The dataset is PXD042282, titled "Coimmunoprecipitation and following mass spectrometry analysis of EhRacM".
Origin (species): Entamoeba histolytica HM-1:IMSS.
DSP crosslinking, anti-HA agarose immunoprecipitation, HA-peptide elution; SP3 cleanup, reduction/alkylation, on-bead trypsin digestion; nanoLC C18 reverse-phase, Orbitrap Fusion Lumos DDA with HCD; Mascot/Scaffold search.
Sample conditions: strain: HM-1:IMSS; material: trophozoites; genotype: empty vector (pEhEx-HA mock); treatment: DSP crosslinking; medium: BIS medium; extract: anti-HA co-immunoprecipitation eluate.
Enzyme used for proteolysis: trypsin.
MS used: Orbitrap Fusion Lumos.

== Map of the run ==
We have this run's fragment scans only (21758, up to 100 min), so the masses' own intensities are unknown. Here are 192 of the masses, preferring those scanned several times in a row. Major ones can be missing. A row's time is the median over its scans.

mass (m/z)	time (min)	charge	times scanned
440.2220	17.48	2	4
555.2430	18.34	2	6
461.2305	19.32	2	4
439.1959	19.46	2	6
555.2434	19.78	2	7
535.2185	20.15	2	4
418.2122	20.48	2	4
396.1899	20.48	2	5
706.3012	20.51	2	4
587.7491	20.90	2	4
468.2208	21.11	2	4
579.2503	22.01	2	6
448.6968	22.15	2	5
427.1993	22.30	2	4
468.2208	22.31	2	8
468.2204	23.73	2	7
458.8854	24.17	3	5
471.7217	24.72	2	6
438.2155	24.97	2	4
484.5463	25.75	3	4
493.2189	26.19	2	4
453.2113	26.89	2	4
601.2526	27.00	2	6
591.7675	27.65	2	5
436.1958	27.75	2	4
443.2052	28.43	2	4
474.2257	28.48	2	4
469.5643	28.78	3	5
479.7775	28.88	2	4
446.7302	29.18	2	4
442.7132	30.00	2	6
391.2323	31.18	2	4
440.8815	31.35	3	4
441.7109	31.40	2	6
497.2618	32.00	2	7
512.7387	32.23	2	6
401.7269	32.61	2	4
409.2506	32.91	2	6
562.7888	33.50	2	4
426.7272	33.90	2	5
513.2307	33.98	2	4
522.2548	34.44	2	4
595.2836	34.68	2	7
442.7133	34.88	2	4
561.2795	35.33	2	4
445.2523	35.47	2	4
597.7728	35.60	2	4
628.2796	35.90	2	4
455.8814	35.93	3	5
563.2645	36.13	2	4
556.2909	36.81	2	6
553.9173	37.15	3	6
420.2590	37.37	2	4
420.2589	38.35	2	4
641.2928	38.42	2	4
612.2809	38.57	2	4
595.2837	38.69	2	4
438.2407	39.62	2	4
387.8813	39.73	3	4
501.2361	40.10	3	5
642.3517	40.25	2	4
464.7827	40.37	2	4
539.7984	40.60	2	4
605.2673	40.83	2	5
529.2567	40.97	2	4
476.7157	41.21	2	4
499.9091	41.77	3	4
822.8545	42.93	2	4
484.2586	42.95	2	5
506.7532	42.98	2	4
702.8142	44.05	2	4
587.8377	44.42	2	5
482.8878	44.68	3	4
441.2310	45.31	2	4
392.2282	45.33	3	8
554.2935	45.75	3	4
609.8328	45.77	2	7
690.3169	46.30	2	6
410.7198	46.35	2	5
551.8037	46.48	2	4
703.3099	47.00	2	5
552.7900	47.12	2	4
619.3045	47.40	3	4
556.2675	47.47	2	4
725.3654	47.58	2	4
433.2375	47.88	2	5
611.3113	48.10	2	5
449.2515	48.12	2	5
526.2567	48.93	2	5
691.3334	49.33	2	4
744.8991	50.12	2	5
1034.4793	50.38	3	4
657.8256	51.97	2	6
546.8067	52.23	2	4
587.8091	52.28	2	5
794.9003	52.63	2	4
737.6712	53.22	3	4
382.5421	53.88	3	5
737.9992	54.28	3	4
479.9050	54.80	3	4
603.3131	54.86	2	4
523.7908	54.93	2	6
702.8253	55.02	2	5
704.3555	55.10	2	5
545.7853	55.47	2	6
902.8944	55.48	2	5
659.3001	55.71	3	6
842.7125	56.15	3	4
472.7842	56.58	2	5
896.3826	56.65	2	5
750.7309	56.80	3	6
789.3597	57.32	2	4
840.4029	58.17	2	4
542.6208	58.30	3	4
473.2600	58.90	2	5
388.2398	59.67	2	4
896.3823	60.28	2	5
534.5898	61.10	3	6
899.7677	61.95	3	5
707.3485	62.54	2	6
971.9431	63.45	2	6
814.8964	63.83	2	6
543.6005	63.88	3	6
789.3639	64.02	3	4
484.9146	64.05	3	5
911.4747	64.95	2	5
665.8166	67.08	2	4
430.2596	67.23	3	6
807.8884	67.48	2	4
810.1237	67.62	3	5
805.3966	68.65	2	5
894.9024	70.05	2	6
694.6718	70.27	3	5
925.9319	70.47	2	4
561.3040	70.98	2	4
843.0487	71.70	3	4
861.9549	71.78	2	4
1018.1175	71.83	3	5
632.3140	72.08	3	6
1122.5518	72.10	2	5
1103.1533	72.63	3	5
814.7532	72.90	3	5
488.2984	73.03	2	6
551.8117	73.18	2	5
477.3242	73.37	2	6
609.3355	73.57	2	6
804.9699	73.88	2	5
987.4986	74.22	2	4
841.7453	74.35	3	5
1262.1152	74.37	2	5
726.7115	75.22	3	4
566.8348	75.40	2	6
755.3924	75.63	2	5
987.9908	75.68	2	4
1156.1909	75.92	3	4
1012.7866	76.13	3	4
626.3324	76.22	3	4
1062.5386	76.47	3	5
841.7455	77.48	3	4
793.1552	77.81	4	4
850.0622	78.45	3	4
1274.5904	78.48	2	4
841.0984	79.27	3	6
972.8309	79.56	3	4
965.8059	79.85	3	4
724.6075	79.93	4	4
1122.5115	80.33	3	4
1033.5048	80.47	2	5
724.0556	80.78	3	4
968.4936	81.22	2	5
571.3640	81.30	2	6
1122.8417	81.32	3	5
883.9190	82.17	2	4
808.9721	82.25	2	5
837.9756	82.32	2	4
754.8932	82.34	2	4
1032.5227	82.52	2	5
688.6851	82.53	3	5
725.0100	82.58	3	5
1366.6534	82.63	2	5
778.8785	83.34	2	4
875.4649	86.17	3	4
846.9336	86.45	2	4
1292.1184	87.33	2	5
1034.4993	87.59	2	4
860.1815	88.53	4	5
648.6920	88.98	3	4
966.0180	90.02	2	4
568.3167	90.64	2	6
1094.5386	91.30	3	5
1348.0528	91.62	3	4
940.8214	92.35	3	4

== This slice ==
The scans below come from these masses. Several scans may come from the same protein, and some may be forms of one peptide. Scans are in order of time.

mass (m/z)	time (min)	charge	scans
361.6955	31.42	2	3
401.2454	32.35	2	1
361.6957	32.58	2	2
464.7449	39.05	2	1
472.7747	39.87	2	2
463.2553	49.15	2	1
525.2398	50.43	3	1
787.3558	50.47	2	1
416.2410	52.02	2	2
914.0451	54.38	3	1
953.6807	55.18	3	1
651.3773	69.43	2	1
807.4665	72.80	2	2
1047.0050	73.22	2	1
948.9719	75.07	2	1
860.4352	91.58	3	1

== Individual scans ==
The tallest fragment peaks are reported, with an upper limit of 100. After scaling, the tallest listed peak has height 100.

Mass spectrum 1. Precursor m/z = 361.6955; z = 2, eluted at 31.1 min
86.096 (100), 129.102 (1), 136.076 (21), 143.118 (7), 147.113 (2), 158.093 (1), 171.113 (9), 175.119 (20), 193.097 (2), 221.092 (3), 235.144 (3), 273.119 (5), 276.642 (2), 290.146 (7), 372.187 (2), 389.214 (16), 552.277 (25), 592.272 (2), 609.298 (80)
Explained peaks: 147.113 y1+; 552.277 y5+; 276.642 y5++; 609.298 y6+; 171.113 b2+; 129.102 y1-H2O+; 592.272 y6-NH3+; 143.118 a2+; 86.096 imm(L/I)
Ranking:
1. IGGFNSK 85%
2. something else 15%
Source protein: Uncharacterized protein (EHI_112850, C4M9M4)

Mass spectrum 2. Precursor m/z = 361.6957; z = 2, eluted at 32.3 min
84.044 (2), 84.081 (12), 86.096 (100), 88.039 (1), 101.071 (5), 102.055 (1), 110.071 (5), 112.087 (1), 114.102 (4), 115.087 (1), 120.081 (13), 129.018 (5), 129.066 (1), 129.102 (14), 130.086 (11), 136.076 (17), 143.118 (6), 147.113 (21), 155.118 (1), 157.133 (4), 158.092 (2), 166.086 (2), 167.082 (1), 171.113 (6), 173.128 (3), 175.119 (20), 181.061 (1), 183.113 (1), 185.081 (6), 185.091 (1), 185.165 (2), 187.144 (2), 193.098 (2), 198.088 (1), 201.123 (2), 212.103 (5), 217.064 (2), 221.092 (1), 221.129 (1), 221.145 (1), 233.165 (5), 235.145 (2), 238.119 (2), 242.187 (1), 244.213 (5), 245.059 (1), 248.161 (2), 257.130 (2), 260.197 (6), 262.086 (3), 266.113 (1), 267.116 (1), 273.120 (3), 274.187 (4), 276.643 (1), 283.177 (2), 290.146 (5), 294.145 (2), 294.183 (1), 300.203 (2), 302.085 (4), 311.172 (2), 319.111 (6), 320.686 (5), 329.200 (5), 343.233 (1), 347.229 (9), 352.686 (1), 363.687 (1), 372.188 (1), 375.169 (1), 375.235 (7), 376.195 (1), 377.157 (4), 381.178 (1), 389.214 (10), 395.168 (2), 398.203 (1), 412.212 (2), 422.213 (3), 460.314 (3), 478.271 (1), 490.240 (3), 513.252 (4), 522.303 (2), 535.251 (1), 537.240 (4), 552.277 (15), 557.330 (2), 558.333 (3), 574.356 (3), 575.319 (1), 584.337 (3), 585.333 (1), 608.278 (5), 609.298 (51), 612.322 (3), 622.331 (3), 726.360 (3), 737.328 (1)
The same precursor as scan 1. The peaks in common include that scan's b2+, y1+, y5+, y5++ and y6+.
Explained peaks: 147.113 y1+; 552.277 y5+; 276.643 y5++; 609.298 y6+; 171.113 b2+; 129.102 y1-H2O+; 130.086 y1-NH3+; 535.251 y5-NH3+; 143.118 a2+; 352.686 precursor-H2O++; 84.081 imm(K-NH3); 86.096 imm(L/I); 120.081 imm(F)
Ranking:
1. IGGFNSK 65%
2. something else 35%
Source protein: Uncharacterized protein (EHI_112850, C4M9M4), if the peptide is right

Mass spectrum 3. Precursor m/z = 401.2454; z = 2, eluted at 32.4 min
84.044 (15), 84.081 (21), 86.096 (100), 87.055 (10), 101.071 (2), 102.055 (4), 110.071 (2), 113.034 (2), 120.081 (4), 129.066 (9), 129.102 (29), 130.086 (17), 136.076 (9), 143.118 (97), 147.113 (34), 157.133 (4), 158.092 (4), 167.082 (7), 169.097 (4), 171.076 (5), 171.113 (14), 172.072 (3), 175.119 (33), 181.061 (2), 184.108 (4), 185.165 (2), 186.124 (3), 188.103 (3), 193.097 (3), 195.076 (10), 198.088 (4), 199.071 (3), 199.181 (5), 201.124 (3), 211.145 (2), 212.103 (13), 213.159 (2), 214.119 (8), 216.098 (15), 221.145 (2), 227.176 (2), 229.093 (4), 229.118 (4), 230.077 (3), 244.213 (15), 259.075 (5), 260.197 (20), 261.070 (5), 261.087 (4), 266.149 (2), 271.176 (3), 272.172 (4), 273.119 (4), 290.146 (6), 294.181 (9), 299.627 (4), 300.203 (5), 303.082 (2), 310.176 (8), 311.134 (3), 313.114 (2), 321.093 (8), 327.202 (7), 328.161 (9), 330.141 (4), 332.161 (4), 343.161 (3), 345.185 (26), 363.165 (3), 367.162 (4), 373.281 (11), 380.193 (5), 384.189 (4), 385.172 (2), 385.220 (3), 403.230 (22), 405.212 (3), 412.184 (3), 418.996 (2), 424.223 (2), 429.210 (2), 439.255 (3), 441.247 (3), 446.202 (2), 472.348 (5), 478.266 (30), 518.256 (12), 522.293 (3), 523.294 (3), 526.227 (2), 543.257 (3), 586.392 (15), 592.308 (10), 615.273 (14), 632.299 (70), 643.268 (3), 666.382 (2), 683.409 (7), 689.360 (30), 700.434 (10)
Explained peaks: 147.113 y1+; 260.197 y2+; 373.281 y3+; 472.348 y4+; 586.392 y5+; 700.434 y6+; 216.098 b2+; 330.141 b3+; 429.210 b4+; 129.102 y1-H2O+; 130.086 y1-NH3+; 683.409 y6-NH3+; 198.088 b2-H2O+; 199.071 b2-NH3+; 313.114 b3-NH3+; 412.184 b4-NH3+; 188.103 a2+; 327.202 int. NVI; 328.161 int. NNV; 441.247 int. NNVI; 84.081 imm(K-NH3); 86.096 imm(L/I); 87.055 imm(N)
Ranking:
1. TNNVILK 99%
Source protein: Uncharacterized protein (EHI_024530, C4M0J5)

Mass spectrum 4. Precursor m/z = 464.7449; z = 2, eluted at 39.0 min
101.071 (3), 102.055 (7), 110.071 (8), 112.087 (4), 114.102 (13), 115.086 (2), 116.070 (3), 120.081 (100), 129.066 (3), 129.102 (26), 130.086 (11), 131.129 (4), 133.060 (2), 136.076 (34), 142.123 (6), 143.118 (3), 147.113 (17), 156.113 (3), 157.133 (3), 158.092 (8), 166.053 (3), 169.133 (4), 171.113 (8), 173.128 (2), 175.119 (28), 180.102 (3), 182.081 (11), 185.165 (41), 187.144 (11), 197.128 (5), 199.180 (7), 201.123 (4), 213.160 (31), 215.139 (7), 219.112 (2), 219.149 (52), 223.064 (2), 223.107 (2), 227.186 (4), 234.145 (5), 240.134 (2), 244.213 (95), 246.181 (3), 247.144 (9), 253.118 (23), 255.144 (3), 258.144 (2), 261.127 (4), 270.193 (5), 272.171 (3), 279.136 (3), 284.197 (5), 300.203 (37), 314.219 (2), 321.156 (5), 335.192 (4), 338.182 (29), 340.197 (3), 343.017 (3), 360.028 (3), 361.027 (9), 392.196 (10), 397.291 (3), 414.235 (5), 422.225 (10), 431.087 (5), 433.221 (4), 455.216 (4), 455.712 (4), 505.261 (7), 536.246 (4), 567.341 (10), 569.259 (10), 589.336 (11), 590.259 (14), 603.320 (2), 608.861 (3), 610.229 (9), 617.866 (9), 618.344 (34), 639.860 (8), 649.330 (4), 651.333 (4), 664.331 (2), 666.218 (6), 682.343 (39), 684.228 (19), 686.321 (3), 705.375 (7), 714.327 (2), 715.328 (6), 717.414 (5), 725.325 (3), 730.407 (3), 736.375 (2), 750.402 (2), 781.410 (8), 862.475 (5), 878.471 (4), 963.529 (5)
Explained peaks: 147.113 y1+; 234.145 y2+; 335.192 y3+; 422.225 y4+; 569.259 y5+; 682.343 y6+; 781.410 y7+; 247.144 b2+; 129.102 y1-H2O+; 130.086 y1-NH3+; 505.261 y5-CH4SO+; 618.344 y6-CH4SO+; 664.331 y6-H2O+; 717.414 y7-CH4SO+; 219.149 a2+; 120.081 imm(F)
Ranking:
1. FVLM[Oxidation]STSK 99%
Source protein: Sedlin, putative (EHI_122820, C4M5M8)

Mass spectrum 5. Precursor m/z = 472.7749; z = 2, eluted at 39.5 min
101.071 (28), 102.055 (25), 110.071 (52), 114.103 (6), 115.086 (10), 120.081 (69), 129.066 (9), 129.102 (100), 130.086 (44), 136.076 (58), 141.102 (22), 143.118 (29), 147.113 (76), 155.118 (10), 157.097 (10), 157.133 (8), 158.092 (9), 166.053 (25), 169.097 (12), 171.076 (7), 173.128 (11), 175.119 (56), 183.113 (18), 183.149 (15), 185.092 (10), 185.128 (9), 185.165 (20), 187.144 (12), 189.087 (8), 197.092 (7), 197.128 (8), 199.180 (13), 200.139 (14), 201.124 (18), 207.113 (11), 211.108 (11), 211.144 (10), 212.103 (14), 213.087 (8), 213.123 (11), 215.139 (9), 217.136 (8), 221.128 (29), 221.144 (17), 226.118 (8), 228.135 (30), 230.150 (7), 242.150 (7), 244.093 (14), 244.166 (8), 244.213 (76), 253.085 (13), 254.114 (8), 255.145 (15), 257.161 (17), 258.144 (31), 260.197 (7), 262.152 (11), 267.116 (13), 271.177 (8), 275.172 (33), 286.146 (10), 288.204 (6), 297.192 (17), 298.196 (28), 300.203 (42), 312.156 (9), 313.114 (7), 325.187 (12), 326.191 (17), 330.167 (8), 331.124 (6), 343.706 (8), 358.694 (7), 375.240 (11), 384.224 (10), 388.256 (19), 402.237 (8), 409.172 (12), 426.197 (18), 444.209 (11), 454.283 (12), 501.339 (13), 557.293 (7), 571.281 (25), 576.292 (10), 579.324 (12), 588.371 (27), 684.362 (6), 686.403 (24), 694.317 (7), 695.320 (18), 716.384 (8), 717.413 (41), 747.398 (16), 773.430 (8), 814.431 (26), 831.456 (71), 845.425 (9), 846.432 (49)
Explained peaks: 147.113 y1+; 275.172 y2+; 388.256 y3+; 501.339 y4+; 588.371 y5+; 717.413 y6+; 831.456 y7+; 228.135 b2+; 444.209 b4+; 557.293 b5+; 129.102 y1-H2O+; 130.086 y1-NH3+; 257.161 y2-H2O+; 258.144 y2-NH3+; 814.431 y7-NH3+; 211.108 b2-NH3+; 426.197 b4-H2O+; 200.139 a2+; 312.156 int. ESL-H2O; 313.114 int. NES-H2O; 330.167 int. ESL; 331.124 int. NES; 101.071 imm(Q); 102.055 imm(E)
Ranking:
1. INESLIQK 99%
Source protein: Uncharacterized protein (EHI_112850, C4M9M4)

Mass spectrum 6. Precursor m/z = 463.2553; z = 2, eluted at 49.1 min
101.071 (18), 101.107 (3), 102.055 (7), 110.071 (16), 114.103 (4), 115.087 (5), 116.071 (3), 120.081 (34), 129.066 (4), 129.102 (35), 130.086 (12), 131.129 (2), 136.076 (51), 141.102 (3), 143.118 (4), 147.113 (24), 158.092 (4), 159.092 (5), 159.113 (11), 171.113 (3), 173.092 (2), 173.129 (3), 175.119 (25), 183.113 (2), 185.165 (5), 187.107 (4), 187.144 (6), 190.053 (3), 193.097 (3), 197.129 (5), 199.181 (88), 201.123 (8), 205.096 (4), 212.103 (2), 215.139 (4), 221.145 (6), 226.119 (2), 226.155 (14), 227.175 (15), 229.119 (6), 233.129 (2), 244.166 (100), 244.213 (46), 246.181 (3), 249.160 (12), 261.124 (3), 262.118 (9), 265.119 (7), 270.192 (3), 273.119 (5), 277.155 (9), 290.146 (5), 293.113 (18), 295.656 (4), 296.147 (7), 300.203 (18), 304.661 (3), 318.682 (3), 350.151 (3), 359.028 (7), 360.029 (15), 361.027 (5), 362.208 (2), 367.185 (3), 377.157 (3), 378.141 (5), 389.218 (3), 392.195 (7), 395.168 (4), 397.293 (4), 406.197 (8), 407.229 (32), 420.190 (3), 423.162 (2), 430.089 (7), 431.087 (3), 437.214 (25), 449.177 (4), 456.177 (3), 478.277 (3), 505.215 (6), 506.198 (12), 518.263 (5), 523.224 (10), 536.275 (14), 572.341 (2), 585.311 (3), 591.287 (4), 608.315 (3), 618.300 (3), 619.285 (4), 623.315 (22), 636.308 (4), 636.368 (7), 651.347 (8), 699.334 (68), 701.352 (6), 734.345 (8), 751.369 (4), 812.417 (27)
Explained peaks: 147.113 y1+; 244.166 y2+; 407.229 y3+; 536.275 y4+; 699.334 y5+; 812.417 y6+; 227.175 b2+; 129.102 y1-H2O+; 130.086 y1-NH3+; 226.155 y2-H2O+; 389.218 y3-H2O+; 518.263 y4-H2O+; 199.181 a2+; 233.129 int. YP-CO; 249.160 int. LY-CO; 261.124 int. YP; 265.119 int. YE-CO; 277.155 int. LY; 293.113 int. YE; 406.197 int. LYE; 456.177 int. YEY; 101.107 imm(K); 102.055 imm(E); 136.076 imm(Y)
Ranking:
1. LLYEYPK 99%
Source protein: Sedlin, putative (EHI_122820, C4M5M8)

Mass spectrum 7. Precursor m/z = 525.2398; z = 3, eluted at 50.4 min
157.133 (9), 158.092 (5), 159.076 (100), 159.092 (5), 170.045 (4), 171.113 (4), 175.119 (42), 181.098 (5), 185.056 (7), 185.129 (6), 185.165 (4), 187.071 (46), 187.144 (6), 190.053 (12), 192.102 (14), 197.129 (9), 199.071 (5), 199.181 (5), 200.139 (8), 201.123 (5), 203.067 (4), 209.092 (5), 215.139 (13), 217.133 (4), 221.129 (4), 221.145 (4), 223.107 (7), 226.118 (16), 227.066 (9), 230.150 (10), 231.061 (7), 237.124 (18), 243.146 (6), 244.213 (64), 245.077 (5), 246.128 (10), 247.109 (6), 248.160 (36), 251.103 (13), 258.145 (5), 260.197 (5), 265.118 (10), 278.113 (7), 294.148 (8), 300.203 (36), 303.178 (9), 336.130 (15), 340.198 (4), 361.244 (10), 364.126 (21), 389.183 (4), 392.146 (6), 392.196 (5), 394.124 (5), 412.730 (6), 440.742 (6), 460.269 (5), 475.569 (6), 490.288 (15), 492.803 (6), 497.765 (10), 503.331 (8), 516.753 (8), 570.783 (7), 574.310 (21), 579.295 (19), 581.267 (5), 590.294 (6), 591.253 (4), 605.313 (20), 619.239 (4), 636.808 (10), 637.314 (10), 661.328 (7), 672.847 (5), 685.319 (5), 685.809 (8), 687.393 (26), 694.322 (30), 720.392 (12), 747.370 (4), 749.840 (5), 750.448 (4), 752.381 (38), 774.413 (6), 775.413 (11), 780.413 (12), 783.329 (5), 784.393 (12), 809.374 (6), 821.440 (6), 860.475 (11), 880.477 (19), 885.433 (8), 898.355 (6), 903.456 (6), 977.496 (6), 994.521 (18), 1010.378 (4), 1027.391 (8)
Explained peaks: 248.160 y2+; 361.244 y3+; 490.288 y4+; 605.313 y5+; 752.381 y6+; 880.477 y7+; 440.742 y7++; 994.521 y8+; 497.765 y8++; 579.295 y9++; 636.808 y10++; 694.322 y11++; 187.071 b2+; 230.150 y2-H2O+; 977.496 y8-NH3+; 570.783 y9-NH3++; 685.319 y11-H2O++; 685.809 y11-NH3++; 749.840 y12-H2O++; 159.076 a2+; 392.146 int. FDE; 394.124 int. DDY; 637.314 y10++ iso1
Ranking:
1. GEDDYNKFDELTK 99%
Source protein: Uncharacterized protein (EHI_024530, C4M0J5)

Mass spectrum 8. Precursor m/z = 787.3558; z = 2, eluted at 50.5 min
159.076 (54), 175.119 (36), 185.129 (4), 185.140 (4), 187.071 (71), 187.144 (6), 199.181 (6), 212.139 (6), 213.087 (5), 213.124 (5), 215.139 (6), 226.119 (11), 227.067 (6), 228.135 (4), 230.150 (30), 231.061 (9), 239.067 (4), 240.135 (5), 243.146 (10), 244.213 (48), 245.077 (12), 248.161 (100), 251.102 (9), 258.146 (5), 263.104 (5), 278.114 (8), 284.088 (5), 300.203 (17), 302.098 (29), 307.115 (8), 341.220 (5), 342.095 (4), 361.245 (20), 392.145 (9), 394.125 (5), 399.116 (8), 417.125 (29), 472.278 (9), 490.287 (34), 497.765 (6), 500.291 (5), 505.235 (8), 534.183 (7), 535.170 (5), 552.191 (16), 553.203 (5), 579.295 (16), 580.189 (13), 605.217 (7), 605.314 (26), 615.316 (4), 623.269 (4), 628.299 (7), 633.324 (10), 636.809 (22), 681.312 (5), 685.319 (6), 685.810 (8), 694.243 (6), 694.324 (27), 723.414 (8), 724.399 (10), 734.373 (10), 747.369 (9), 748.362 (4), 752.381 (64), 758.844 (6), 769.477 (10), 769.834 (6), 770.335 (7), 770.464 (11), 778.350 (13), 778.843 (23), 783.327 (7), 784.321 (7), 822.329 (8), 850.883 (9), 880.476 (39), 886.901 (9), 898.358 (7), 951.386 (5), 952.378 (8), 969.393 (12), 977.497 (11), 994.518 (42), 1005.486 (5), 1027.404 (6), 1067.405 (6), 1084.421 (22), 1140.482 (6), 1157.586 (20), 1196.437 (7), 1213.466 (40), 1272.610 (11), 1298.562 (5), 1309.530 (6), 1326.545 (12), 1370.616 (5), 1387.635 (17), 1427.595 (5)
The same neutral mass as scan 7, at another charge and at about the same time. Recurring here: that scan's y5+, y6+, y7+, y8+, y8++, y9++, y10++ and y11++.
Explained peaks: 248.161 y2+; 361.245 y3+; 490.287 y4+; 605.314 y5+; 752.381 y6+; 880.476 y7+; 994.518 y8+; 497.765 y8++; 1157.586 y9+; 579.295 y9++; 1272.610 y10+; 636.809 y10++; 1387.635 y11+; 694.324 y11++; 758.844 y12++; 187.071 b2+; 302.098 b3+; 417.125 b4+; 580.189 b5+; 822.329 b7+; 969.393 b8+; 1084.421 b9+; 1213.466 b10+; 1326.545 b11+; 1427.595 b12+; 230.150 y2-H2O+; 472.278 y4-H2O+; 734.373 y6-H2O+; 977.497 y8-NH3+; 628.299 y10-NH3++; 1370.616 y11-NH3+; 685.319 y11-H2O++; 685.810 y11-NH3++; 284.088 b3-H2O+; 399.116 b4-H2O+; 951.386 b8-H2O+; 1067.405 b9-NH3+; 1196.437 b10-NH3+; 1309.530 b11-NH3+; 159.076 a2+; 552.191 a5+; 1298.562 a11+; 778.350 precursor-H2O++; 778.843 precursor-NH3++; 187.144 int. LT-CO; 215.139 int. LT; 227.067 int. ED-H2O; 231.061 int. DD; 243.146 int. NK; 245.077 int. ED; 263.104 int. FD; 278.114 int. YN; 392.145 int. FDE; 394.125 int. DDY
Ranking:
1. GEDDYNKFDELTK 99%
Source protein: Uncharacterized protein (EHI_024530, C4M0J5)

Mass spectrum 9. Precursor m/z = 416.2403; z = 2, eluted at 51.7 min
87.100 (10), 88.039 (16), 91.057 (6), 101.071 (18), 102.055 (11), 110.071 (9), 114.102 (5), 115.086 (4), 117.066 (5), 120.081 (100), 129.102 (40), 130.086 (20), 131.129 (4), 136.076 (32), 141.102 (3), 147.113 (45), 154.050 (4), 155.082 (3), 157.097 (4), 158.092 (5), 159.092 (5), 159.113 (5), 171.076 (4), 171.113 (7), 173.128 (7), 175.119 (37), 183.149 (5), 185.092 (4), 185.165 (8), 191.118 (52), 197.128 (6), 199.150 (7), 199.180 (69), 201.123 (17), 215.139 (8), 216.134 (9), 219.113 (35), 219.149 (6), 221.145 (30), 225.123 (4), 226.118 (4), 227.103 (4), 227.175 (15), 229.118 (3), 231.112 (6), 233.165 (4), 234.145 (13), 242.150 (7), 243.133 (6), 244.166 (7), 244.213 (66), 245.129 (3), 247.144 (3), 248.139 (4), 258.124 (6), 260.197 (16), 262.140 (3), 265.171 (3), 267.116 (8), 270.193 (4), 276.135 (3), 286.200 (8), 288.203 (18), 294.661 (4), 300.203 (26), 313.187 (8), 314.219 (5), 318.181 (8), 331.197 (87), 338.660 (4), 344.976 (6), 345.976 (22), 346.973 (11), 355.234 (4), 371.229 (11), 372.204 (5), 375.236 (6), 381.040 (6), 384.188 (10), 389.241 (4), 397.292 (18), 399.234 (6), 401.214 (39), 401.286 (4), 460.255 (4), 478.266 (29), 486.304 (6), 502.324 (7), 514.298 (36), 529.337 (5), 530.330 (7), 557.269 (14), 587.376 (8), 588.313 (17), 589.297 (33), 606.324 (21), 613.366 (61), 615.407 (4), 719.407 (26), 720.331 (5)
Explained peaks: 175.119 y1+; 401.214 y3+; 514.298 y4+; 613.366 y5+; 219.113 b2+; 318.181 b3+; 158.092 y1-NH3+; 384.188 y3-NH3+; 372.204 y6-NH3++; 191.118 a2+; 102.055 imm(E); 120.081 imm(F)
Ranking:
1. AFVLPER 85%
2. something else 15%
Source protein: Uncharacterized protein (EHI_112850, C4M9M4)

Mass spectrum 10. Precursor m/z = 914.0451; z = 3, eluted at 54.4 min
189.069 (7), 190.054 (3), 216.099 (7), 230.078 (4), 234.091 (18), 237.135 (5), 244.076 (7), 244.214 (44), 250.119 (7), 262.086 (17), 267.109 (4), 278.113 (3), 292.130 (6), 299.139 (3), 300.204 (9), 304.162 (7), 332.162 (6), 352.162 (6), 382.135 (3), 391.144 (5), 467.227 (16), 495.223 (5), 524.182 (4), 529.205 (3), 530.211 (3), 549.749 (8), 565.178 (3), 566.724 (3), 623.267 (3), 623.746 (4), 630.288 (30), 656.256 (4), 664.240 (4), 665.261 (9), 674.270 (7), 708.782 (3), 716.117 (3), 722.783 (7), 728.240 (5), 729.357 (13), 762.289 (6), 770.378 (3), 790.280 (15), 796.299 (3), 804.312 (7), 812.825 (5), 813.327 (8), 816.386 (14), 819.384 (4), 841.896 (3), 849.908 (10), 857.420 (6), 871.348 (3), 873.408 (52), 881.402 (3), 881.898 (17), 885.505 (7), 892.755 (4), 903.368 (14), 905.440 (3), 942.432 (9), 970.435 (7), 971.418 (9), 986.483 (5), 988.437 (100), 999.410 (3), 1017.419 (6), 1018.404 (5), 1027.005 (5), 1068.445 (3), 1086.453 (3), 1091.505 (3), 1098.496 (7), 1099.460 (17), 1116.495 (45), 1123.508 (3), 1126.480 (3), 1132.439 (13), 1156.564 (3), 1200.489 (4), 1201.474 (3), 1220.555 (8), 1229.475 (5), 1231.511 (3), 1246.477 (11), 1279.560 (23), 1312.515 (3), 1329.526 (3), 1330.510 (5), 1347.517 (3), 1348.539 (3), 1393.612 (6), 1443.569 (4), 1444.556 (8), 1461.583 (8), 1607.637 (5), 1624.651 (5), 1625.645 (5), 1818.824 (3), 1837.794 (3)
Explained peaks: 304.162 y2+; 467.227 y3+; 630.288 y4+; 729.357 y5+; 816.386 y6+; 873.408 y7+; 988.437 y8+; 1116.495 y9+; 1279.560 y10+; 1393.612 y11+; 1837.794 y15+; 262.086 b2+; 524.182 b4+; 790.280 b6+; 903.368 b7+; 1017.419 b8+; 1132.439 b9+; 566.724 b9++; 1246.477 b10+; 623.746 b10++; 1347.517 b11+; 674.270 b11++; 1461.583 b12+; 1624.651 b13+; 812.825 b13++; 970.435 y8-H2O+; 971.418 y8-NH3+; 1098.496 y9-H2O+; 1099.460 y9-NH3+; 549.749 y9-H2O++; 1231.511 y20-NH3++; 244.076 b2-H2O+; 391.144 b3-H2O+; 999.410 b8-H2O+; 1229.475 b10-NH3+; 1329.526 b11-H2O+; 1330.510 b11-NH3+; 665.261 b11-H2O++; 1443.569 b12-H2O+; 1444.556 b12-NH3+; 722.783 b12-NH3++; 804.312 b13-NH3++; 234.091 a2+; 762.289 a6+; 216.099 int. NT; 230.078 int. ND; 250.119 int. NY-CO; 267.109 int. EH; 278.113 int. NY; 292.130 int. YQ; 382.135 int. DEH; 495.223 int. DEHI; 529.205 int. FDEH; 813.327 b13++ iso1; 1625.645 b13+ iso1
Ranking:
1. C[Carbamidomethyl]TFDEHINDNTNYQN[Deamidated]GSVYYER 99%
Source protein: Uncharacterized protein (EHI_024530, C4M0J5)

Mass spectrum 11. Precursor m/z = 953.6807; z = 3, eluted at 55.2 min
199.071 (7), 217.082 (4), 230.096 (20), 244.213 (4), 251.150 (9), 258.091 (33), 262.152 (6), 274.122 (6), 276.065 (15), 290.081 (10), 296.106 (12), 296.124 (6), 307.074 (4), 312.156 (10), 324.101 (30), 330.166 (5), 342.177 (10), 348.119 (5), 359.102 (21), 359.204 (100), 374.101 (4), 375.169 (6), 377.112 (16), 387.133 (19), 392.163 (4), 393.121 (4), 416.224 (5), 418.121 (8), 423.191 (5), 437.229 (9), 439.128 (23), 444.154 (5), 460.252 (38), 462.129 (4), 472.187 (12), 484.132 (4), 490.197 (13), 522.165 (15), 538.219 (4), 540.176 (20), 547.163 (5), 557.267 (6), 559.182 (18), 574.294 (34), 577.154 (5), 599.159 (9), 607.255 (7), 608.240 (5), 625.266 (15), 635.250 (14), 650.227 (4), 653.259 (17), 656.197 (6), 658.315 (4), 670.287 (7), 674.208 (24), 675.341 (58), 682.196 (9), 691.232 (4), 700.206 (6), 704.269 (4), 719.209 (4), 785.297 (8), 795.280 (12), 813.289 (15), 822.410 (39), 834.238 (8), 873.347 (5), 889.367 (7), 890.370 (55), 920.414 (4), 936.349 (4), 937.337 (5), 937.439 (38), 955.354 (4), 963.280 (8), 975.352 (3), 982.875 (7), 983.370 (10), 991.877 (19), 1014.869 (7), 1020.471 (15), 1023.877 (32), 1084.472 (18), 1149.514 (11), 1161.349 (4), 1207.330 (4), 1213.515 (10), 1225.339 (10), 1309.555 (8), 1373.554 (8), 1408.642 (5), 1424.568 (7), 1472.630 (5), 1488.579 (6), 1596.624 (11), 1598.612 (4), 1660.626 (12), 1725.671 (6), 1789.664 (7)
Explained peaks: 262.152 y2+; 359.204 y3+; 460.252 y4+; 574.294 y5+; 675.341 y6+; 822.410 y7+; 937.439 y8+; 1084.472 y9+; 1213.515 y10+; 1373.554 y11+; 1488.579 y12+; 1660.626 y14+; 1789.664 y15+; 975.352 y16++; 1023.877 y17++; 324.101 b2+; 439.128 b3+; 540.176 b4+; 653.259 b5+; 813.289 b6+; 342.177 y3-NH3+; 557.267 y5-NH3+; 658.315 y6-NH3+; 920.414 y8-NH3+; 1020.471 y9-CH4SO+; 1149.514 y10-CH4SO+; 1309.555 y11-CH4SO+; 1424.568 y12-CH4SO+; 1596.624 y14-CH4SO+; 1725.671 y15-CH4SO+; 991.877 y17-CH4SO++; 1014.869 y17-H2O++; 522.165 b4-H2O+; 635.250 b5-H2O+; 795.280 b6-H2O+; 296.106 a2+; 625.266 a5+; 785.297 a6+; 199.071 int. DT-H2O; 217.082 int. DT; 230.096 int. C[Carbamidomethyl]P-CO; 258.091 int. C[Carbamidomethyl]P; 274.122 int. LC[Carbamidomethyl]; 276.065 int. C[Carbamidomethyl]D; 290.081 int. C[Carbamidomethyl]E; 312.156 int. DTL-H2O; 330.166 int. DTL; 359.102 int. C[Carbamidomethyl]DT-H2O; 375.169 int. TLC[Carbamidomethyl]; 377.112 int. C[Carbamidomethyl]DT; 387.133 int. PC[Carbamidomethyl]E; 418.121 int. C[Carbamidomethyl]PC[Carbamidomethyl]; 444.154 int. PC[Carbamidomethyl]EG; 462.129 int. C[Carbamidomethyl]EGD; 490.197 int. C[Carbamidomethyl]DTL; 547.163 int. C[Carbamidomethyl]PC[Carbamidomethyl]E; 559.182 int. PC[Carbamidomethyl]EGD; 674.208 int. PC[Carbamidomethyl]EGDD
Ranking:
1. YC[Carbamidomethyl]DTLC[Carbamidomethyl]PC[Carbamidomethyl]EGDDC[Carbamidomethyl]EM[Oxidation]DFTNTPSR 99%
Source protein: Uncharacterized protein (EHI_024530, C4M0J5)

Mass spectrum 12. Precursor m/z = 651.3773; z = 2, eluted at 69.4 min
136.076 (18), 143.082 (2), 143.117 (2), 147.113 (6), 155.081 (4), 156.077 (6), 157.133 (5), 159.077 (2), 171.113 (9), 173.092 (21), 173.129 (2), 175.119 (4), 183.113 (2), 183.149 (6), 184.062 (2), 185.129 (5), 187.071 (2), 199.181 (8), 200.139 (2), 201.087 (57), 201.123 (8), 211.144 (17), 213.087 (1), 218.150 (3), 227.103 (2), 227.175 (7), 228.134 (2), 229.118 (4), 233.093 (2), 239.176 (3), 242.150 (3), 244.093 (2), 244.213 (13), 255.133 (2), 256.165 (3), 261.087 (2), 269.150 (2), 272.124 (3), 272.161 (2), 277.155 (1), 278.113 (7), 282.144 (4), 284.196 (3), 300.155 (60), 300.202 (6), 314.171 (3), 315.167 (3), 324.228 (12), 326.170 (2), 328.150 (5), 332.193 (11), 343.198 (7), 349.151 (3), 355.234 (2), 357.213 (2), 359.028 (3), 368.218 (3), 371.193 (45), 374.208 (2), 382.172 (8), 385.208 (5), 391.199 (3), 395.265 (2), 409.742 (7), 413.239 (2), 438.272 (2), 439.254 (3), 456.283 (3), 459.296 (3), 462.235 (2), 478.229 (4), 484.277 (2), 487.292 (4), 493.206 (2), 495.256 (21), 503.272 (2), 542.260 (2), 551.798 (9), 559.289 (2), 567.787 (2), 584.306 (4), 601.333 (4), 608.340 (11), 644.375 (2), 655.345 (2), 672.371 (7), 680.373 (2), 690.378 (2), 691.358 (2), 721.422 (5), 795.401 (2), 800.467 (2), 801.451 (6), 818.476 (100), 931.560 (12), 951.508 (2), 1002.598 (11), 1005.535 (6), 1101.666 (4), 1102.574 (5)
Explained peaks: 147.113 y1+; 218.150 y2+; 332.193 y3+; 495.256 y4+; 608.340 y5+; 721.422 y6+; 818.476 y7+; 409.742 y7++; 931.560 y8+; 1002.598 y9+; 1101.666 y10+; 201.087 b2+; 300.155 b3+; 371.193 b4+; 484.277 b5+; 200.139 y2-H2O+; 201.123 y2-NH3+; 315.167 y3-NH3+; 478.229 y4-NH3+; 801.451 y7-NH3+; 282.144 b3-H2O+; 173.092 a2+; 272.161 a3+; 343.198 a4+; 456.283 a5+; 143.117 int. VA-CO; 157.133 int. AI-CO; 171.113 int. VA; 183.149 int. IP-CO; 185.129 int. AI; 199.181 int. LI-CO; 211.144 int. IP; 227.175 int. LI; 229.118 int. EV; 277.155 int. IY; 278.113 int. YN; 284.196 int. VAI; 324.228 int. IPL; 349.151 int. YNA; 391.199 int. IYN; 395.265 int. AIPL; 413.239 int. EVAI; 462.235 int. IYNA; 487.292 int. PLIY; 601.333 int. PLIYN; 672.371 int. PLIYNA; 136.076 imm(Y)
Ranking:
1. AEVAIPLIYNAK 99%
Source protein: Uncharacterized protein (EHI_024530, C4M0J5)

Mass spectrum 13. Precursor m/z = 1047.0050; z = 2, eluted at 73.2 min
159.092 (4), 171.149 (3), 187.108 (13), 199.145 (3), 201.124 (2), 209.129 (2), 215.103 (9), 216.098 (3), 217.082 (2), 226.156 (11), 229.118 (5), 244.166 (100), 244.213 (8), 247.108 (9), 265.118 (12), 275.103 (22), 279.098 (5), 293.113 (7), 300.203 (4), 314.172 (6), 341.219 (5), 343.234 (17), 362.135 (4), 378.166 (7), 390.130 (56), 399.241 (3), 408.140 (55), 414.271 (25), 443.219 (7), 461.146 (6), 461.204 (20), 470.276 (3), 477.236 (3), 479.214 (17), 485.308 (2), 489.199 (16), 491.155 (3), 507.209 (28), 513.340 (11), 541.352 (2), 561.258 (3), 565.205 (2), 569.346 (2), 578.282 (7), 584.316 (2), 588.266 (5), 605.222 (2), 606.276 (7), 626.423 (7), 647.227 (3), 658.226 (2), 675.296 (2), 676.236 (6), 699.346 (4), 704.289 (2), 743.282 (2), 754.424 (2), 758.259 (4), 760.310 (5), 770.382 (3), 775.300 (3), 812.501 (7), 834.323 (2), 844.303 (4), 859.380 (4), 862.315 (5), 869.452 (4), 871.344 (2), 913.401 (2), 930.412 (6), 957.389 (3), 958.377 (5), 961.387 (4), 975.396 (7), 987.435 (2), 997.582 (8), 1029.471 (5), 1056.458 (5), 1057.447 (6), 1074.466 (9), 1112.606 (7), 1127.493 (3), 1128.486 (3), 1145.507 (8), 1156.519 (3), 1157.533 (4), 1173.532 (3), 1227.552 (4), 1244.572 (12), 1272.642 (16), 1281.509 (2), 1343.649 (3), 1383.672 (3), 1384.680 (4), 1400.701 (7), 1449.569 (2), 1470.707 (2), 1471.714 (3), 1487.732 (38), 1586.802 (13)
Explained peaks: 244.166 y2+; 343.234 y3+; 414.271 y4+; 513.340 y5+; 626.423 y6+; 812.501 y7+; 997.582 y9+; 1112.606 y10+; 1272.642 y11+; 1400.701 y12+; 1487.732 y13+; 1586.802 y14+; 293.113 b2+; 408.140 b3+; 507.209 b4+; 606.276 b5+; 1281.509 b11+; 226.156 y2-H2O+; 1383.672 y12-NH3+; 1470.707 y13-NH3+; 275.103 b2-H2O+; 390.130 b3-H2O+; 489.199 b4-H2O+; 588.266 b5-H2O+; 675.296 b6-H2O+; 1449.569 b12-H2O+; 265.118 a2+; 479.214 a4+; 578.282 a5+; 171.149 int. VV-CO; 187.108 int. VS; 199.145 int. VV; 215.103 int. DV; 216.098 int. SQ; 279.098 int. YD; 314.172 int. DVV; 378.166 int. YDV; 399.241 int. WLV; 461.146 int. QC[Carbamidomethyl]DG; 470.276 int. WLVA; 477.236 int. YDVV; 491.155 int. SQC[Carbamidomethyl]D; 159.092 imm(W); 1384.680 y12-NH3+ iso1; 1471.714 y13-NH3+ iso1
Ranking:
1. EYDVVSQC[Carbamidomethyl]DGQWLVAVPK 99%
Source protein: Uncharacterized protein (EHI_024530, C4M0J5)

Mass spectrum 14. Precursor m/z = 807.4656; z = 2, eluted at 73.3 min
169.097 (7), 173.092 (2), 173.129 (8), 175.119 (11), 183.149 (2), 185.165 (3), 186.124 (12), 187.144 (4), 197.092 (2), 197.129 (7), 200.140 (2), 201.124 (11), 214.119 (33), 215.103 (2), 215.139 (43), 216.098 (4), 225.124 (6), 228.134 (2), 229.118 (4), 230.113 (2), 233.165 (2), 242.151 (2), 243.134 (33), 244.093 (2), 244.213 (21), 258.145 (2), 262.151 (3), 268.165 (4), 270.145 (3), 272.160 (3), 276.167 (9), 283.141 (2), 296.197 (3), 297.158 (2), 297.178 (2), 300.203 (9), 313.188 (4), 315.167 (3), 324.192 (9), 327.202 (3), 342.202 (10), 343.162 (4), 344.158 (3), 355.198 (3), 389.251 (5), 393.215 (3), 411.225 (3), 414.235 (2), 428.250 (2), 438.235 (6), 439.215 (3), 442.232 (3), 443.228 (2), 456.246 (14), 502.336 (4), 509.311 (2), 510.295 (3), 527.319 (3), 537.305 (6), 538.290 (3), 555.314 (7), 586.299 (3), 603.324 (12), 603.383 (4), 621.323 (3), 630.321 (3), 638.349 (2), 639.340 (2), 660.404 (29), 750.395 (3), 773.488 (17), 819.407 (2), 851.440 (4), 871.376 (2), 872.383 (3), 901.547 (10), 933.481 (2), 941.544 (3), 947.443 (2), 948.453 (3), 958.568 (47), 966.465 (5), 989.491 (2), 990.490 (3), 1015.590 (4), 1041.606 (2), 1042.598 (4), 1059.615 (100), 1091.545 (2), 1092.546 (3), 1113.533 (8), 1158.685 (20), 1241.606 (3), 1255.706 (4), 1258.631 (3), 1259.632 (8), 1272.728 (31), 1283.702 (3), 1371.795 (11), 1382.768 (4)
Explained peaks: 175.119 y1+; 276.167 y2+; 389.251 y3+; 502.336 y4+; 603.383 y5+; 660.404 y6+; 773.488 y7+; 901.547 y8+; 958.568 y9+; 1059.615 y10+; 1158.685 y11+; 1272.728 y12+; 1371.795 y13+; 243.134 b2+; 342.202 b3+; 456.246 b4+; 555.314 b5+; 941.544 y9-NH3+; 1041.606 y10-H2O+; 1042.598 y10-NH3+; 1255.706 y12-NH3+; 225.124 b2-H2O+; 324.192 b3-H2O+; 438.235 b4-H2O+; 439.215 b4-NH3+; 537.305 b5-H2O+; 538.290 b5-NH3+; 638.349 b6-H2O+; 639.340 b6-NH3+; 215.139 a2+; 428.250 a4+; 527.319 a5+; 173.129 int. VT-CO; 186.124 int. VN-CO; 201.124 int. VT; 214.119 int. VN; 242.151 int. QI; 258.145 int. VTG; 272.160 int. IGT; 297.158 int. NVT-H2O; 313.188 int. VNV; 315.167 int. NVT; 327.202 int. IVN; 414.235 int. VNVT
Ranking:
1. EIVNVTGQIGTLITR 99%
Source protein: Uncharacterized protein (EHI_024530, C4M0J5)
Probable co-eluting peptide: SQQVFEVELVPATGSNDLDIQK/3 at m/z 806.41, with 216.098 b2+; 344.158 b3+; 443.228 b4+; 947.443 b8+; 989.491 y9+; 1258.631 y12+

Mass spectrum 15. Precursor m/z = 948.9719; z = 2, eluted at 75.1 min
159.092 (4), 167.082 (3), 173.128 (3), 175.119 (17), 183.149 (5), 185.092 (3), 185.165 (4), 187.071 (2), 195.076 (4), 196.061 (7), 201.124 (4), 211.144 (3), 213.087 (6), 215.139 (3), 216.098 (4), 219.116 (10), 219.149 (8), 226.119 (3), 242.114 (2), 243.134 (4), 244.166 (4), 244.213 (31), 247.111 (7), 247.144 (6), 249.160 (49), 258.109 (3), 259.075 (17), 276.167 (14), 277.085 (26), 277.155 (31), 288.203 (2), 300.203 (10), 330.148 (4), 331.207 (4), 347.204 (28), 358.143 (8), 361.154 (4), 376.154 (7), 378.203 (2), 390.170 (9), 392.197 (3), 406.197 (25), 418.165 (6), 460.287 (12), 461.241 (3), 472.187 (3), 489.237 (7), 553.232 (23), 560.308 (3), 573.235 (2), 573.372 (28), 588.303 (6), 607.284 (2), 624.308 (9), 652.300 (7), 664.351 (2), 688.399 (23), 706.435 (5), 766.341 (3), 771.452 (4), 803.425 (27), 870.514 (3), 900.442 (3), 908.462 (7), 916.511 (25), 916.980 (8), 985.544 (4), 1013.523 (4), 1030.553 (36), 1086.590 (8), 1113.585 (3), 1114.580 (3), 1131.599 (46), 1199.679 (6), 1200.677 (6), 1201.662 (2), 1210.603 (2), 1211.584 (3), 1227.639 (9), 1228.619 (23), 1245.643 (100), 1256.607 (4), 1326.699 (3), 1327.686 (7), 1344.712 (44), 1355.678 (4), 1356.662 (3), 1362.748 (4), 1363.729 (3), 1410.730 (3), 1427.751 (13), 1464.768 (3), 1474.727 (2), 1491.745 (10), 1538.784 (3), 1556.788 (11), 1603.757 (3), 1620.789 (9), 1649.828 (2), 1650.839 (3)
Explained peaks: 175.119 y1+; 276.167 y2+; 347.204 y3+; 460.287 y4+; 573.372 y5+; 688.399 y6+; 803.425 y7+; 916.511 y8+; 1030.553 y9+; 1131.599 y10+; 1245.643 y11+; 1344.712 y12+; 1491.745 y13+; 1620.789 y14+; 277.155 b2+; 406.197 b3+; 553.232 b4+; 652.300 b5+; 766.341 b6+; 1013.523 y9-NH3+; 1113.585 y10-H2O+; 1114.580 y10-NH3+; 1227.639 y11-H2O+; 1228.619 y11-NH3+; 1326.699 y12-H2O+; 1327.686 y12-NH3+; 664.351 y12-NH3++; 1427.751 y13-CH4SO+; 1474.727 y13-NH3+; 1556.788 y14-CH4SO+; 489.237 b4-CH4SO+; 588.303 b5-CH4SO+; 1603.757 b14-H2O+; 249.160 a2+; 378.203 a3+; 624.308 a5+; 215.139 int. LE-CO; 216.098 int. NT; 219.116 int. M[Oxidation]V-CO; 243.134 int. LE; 247.111 int. M[Oxidation]V; 259.075 int. EM[Oxidation]-H2O; 277.085 int. EM[Oxidation]; 358.143 int. EM[Oxidation]V-H2O; 361.154 int. M[Oxidation]VN; 376.154 int. EM[Oxidation]V; 390.170 int. LEM[Oxidation]
Ranking:
1. YLEM[Oxidation]VNTNLDDLLATR 99%
Source protein: Conserved oligomeric Golgi complex subunit 4 N-terminal domain-containing protein (EHI_177590, C4LY13)
Probable co-eluting peptide: FVADTYLTDVVQVNGVR/2 at m/z 948.50, with 247.144 b2+; 331.207 y3+; 771.452 y7+; 870.514 y8+; 985.544 y9+; 1086.590 y10+; 1199.679 y11+

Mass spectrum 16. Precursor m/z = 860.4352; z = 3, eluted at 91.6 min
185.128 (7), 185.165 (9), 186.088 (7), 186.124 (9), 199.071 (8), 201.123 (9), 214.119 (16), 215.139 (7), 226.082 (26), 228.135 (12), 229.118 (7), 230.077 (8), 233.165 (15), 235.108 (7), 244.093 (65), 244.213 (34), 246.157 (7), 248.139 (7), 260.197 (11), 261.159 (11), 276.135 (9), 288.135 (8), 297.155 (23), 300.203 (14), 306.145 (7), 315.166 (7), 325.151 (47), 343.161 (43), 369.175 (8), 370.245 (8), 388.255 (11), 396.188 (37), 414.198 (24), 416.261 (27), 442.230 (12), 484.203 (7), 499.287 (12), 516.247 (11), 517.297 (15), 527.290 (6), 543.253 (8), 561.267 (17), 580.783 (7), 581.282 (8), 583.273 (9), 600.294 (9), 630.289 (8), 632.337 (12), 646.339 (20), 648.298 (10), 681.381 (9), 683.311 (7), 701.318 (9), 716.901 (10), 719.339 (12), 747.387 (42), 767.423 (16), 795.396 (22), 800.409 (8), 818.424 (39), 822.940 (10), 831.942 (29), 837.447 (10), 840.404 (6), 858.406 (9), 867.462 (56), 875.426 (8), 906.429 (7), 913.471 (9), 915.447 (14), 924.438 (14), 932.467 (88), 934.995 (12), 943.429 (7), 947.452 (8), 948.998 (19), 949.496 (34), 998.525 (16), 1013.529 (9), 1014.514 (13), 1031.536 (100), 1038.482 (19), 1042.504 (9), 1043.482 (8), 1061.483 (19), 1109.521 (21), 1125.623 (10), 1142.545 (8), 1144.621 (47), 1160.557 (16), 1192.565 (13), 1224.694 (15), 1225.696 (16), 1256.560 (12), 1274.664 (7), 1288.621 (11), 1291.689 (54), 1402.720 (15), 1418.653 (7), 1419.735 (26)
Explained peaks: 260.197 y2+; 388.255 y3+; 517.297 y4+; 646.339 y5+; 747.387 y6+; 818.424 y7+; 932.467 y8+; 1031.536 y9+; 1144.621 y10+; 1291.689 y11+; 1419.735 y12+; 244.093 b2+; 343.161 b3+; 414.198 b4+; 561.267 b5+; 648.298 b6+; 719.339 b7+; 947.452 b9+; 1061.483 b10+; 1160.557 b11+; 1288.621 b12+; 370.245 y3-H2O+; 499.287 y4-H2O+; 800.409 y7-H2O+; 915.447 y8-NH3+; 1013.529 y9-H2O+; 1014.514 y9-NH3+; 1274.664 y11-NH3+; 1402.720 y12-NH3+; 226.082 b2-H2O+; 325.151 b3-H2O+; 396.188 b4-H2O+; 543.253 b5-H2O+; 630.289 b6-H2O+; 701.318 b7-H2O+; 1043.482 b10-H2O+; 1142.545 b11-H2O+; 1418.653 b13-NH3+; 315.166 a3+; 185.128 int. AL; 186.088 int. NA; 186.124 int. NV-CO; 201.123 int. LD-CO; 214.119 int. NV; 228.135 int. VQ; 229.118 int. LD; 230.077 int. DN; 233.165 int. FI-CO; 235.108 int. FS; 248.139 int. QF-CO; 261.159 int. FI; 276.135 int. QF; 288.135 int. AFS-H2O; 306.145 int. AFS; 442.230 int. LDNV
Ranking:
1. ENVAFSALDNVQFIVNATEEQLK 99%
Source protein: Uncharacterized protein (EHI_024530, C4M0J5)
Probable co-eluting peptide: RAIADTGLDVLVHATEAYVSVM[Oxidation]ANEYTDGLAR/4 at m/z 860.18, with 246.157 y2+; 416.261 y4+; 527.290 b5+; 632.337 y6+; 795.396 y7+; 913.471 b9+; 924.438 y8+; 1038.482 y9+; 1109.521 y10+; 1125.623 b11+; 1224.694 b12+; 1256.560 y11+

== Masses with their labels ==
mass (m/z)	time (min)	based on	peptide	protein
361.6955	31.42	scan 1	IGGFNSK	Uncharacterized protein (C4M9M4)
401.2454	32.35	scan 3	TNNVILK	Uncharacterized protein (C4M0J5)
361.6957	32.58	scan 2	IGGFNSK (uncertain)	Uncharacterized protein (C4M9M4), if the peptide is right
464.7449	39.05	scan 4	FVLM[Oxidation]STSK	Sedlin, putative (C4M5M8)
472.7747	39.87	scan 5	INESLIQK	Uncharacterized protein (C4M9M4)
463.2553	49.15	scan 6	LLYEYPK	Sedlin, putative (C4M5M8)
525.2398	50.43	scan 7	GEDDYNKFDELTK	Uncharacterized protein (C4M0J5)
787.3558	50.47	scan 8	GEDDYNKFDELTK	Uncharacterized protein (C4M0J5)
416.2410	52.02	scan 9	AFVLPER	Uncharacterized protein (C4M9M4)
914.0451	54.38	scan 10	C[Carbamidomethyl]TFDEHINDNTNYQN[Deamidated]GSVYYER	Uncharacterized protein (C4M0J5)
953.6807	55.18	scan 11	YC[Carbamidomethyl]DTLC[Carbamidomethyl]PC[Carbamidomethyl]EGDDC[Carbamidomethyl]EM[Oxidation]DFTNTPSR	Uncharacterized protein (C4M0J5)
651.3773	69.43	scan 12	AEVAIPLIYNAK	Uncharacterized protein (C4M0J5)
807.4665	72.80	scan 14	EIVNVTGQIGTLITR	Uncharacterized protein (C4M0J5)
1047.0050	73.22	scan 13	EYDVVSQC[Carbamidomethyl]DGQWLVAVPK	Uncharacterized protein (C4M0J5)
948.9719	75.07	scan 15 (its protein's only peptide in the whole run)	YLEM[Oxidation]VNTNLDDLLATR	Conserved oligomeric Golgi complex subunit 4 N-terminal domain-containing protein (C4LY13) (rests on one peptide)
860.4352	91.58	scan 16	ENVAFSALDNVQFIVNATEEQLK	Uncharacterized protein (C4M0J5)

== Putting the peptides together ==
- Scans 1, 5 and 9: 3 peptides of Uncharacterized protein (EHI_112850, C4M9M4). These scans cover residues 137-151 and 153-159 of its 396 residues. Scan 2 may belong here too.
- Scans 3, 7, 8, 10, 11, 12, 13, 14 and 16: 8 peptides of Uncharacterized protein (EHI_024530, C4M0J5). These scans cover residues 15-74, 90-96, 187-209, 212-223, 239-256 and 318-330 of its 330 residues.
- Scans 4 and 6: 2 peptides of Sedlin, putative (EHI_122820, C4M5M8). These scans cover residues 15-21 and 81-88 of its 137 residues.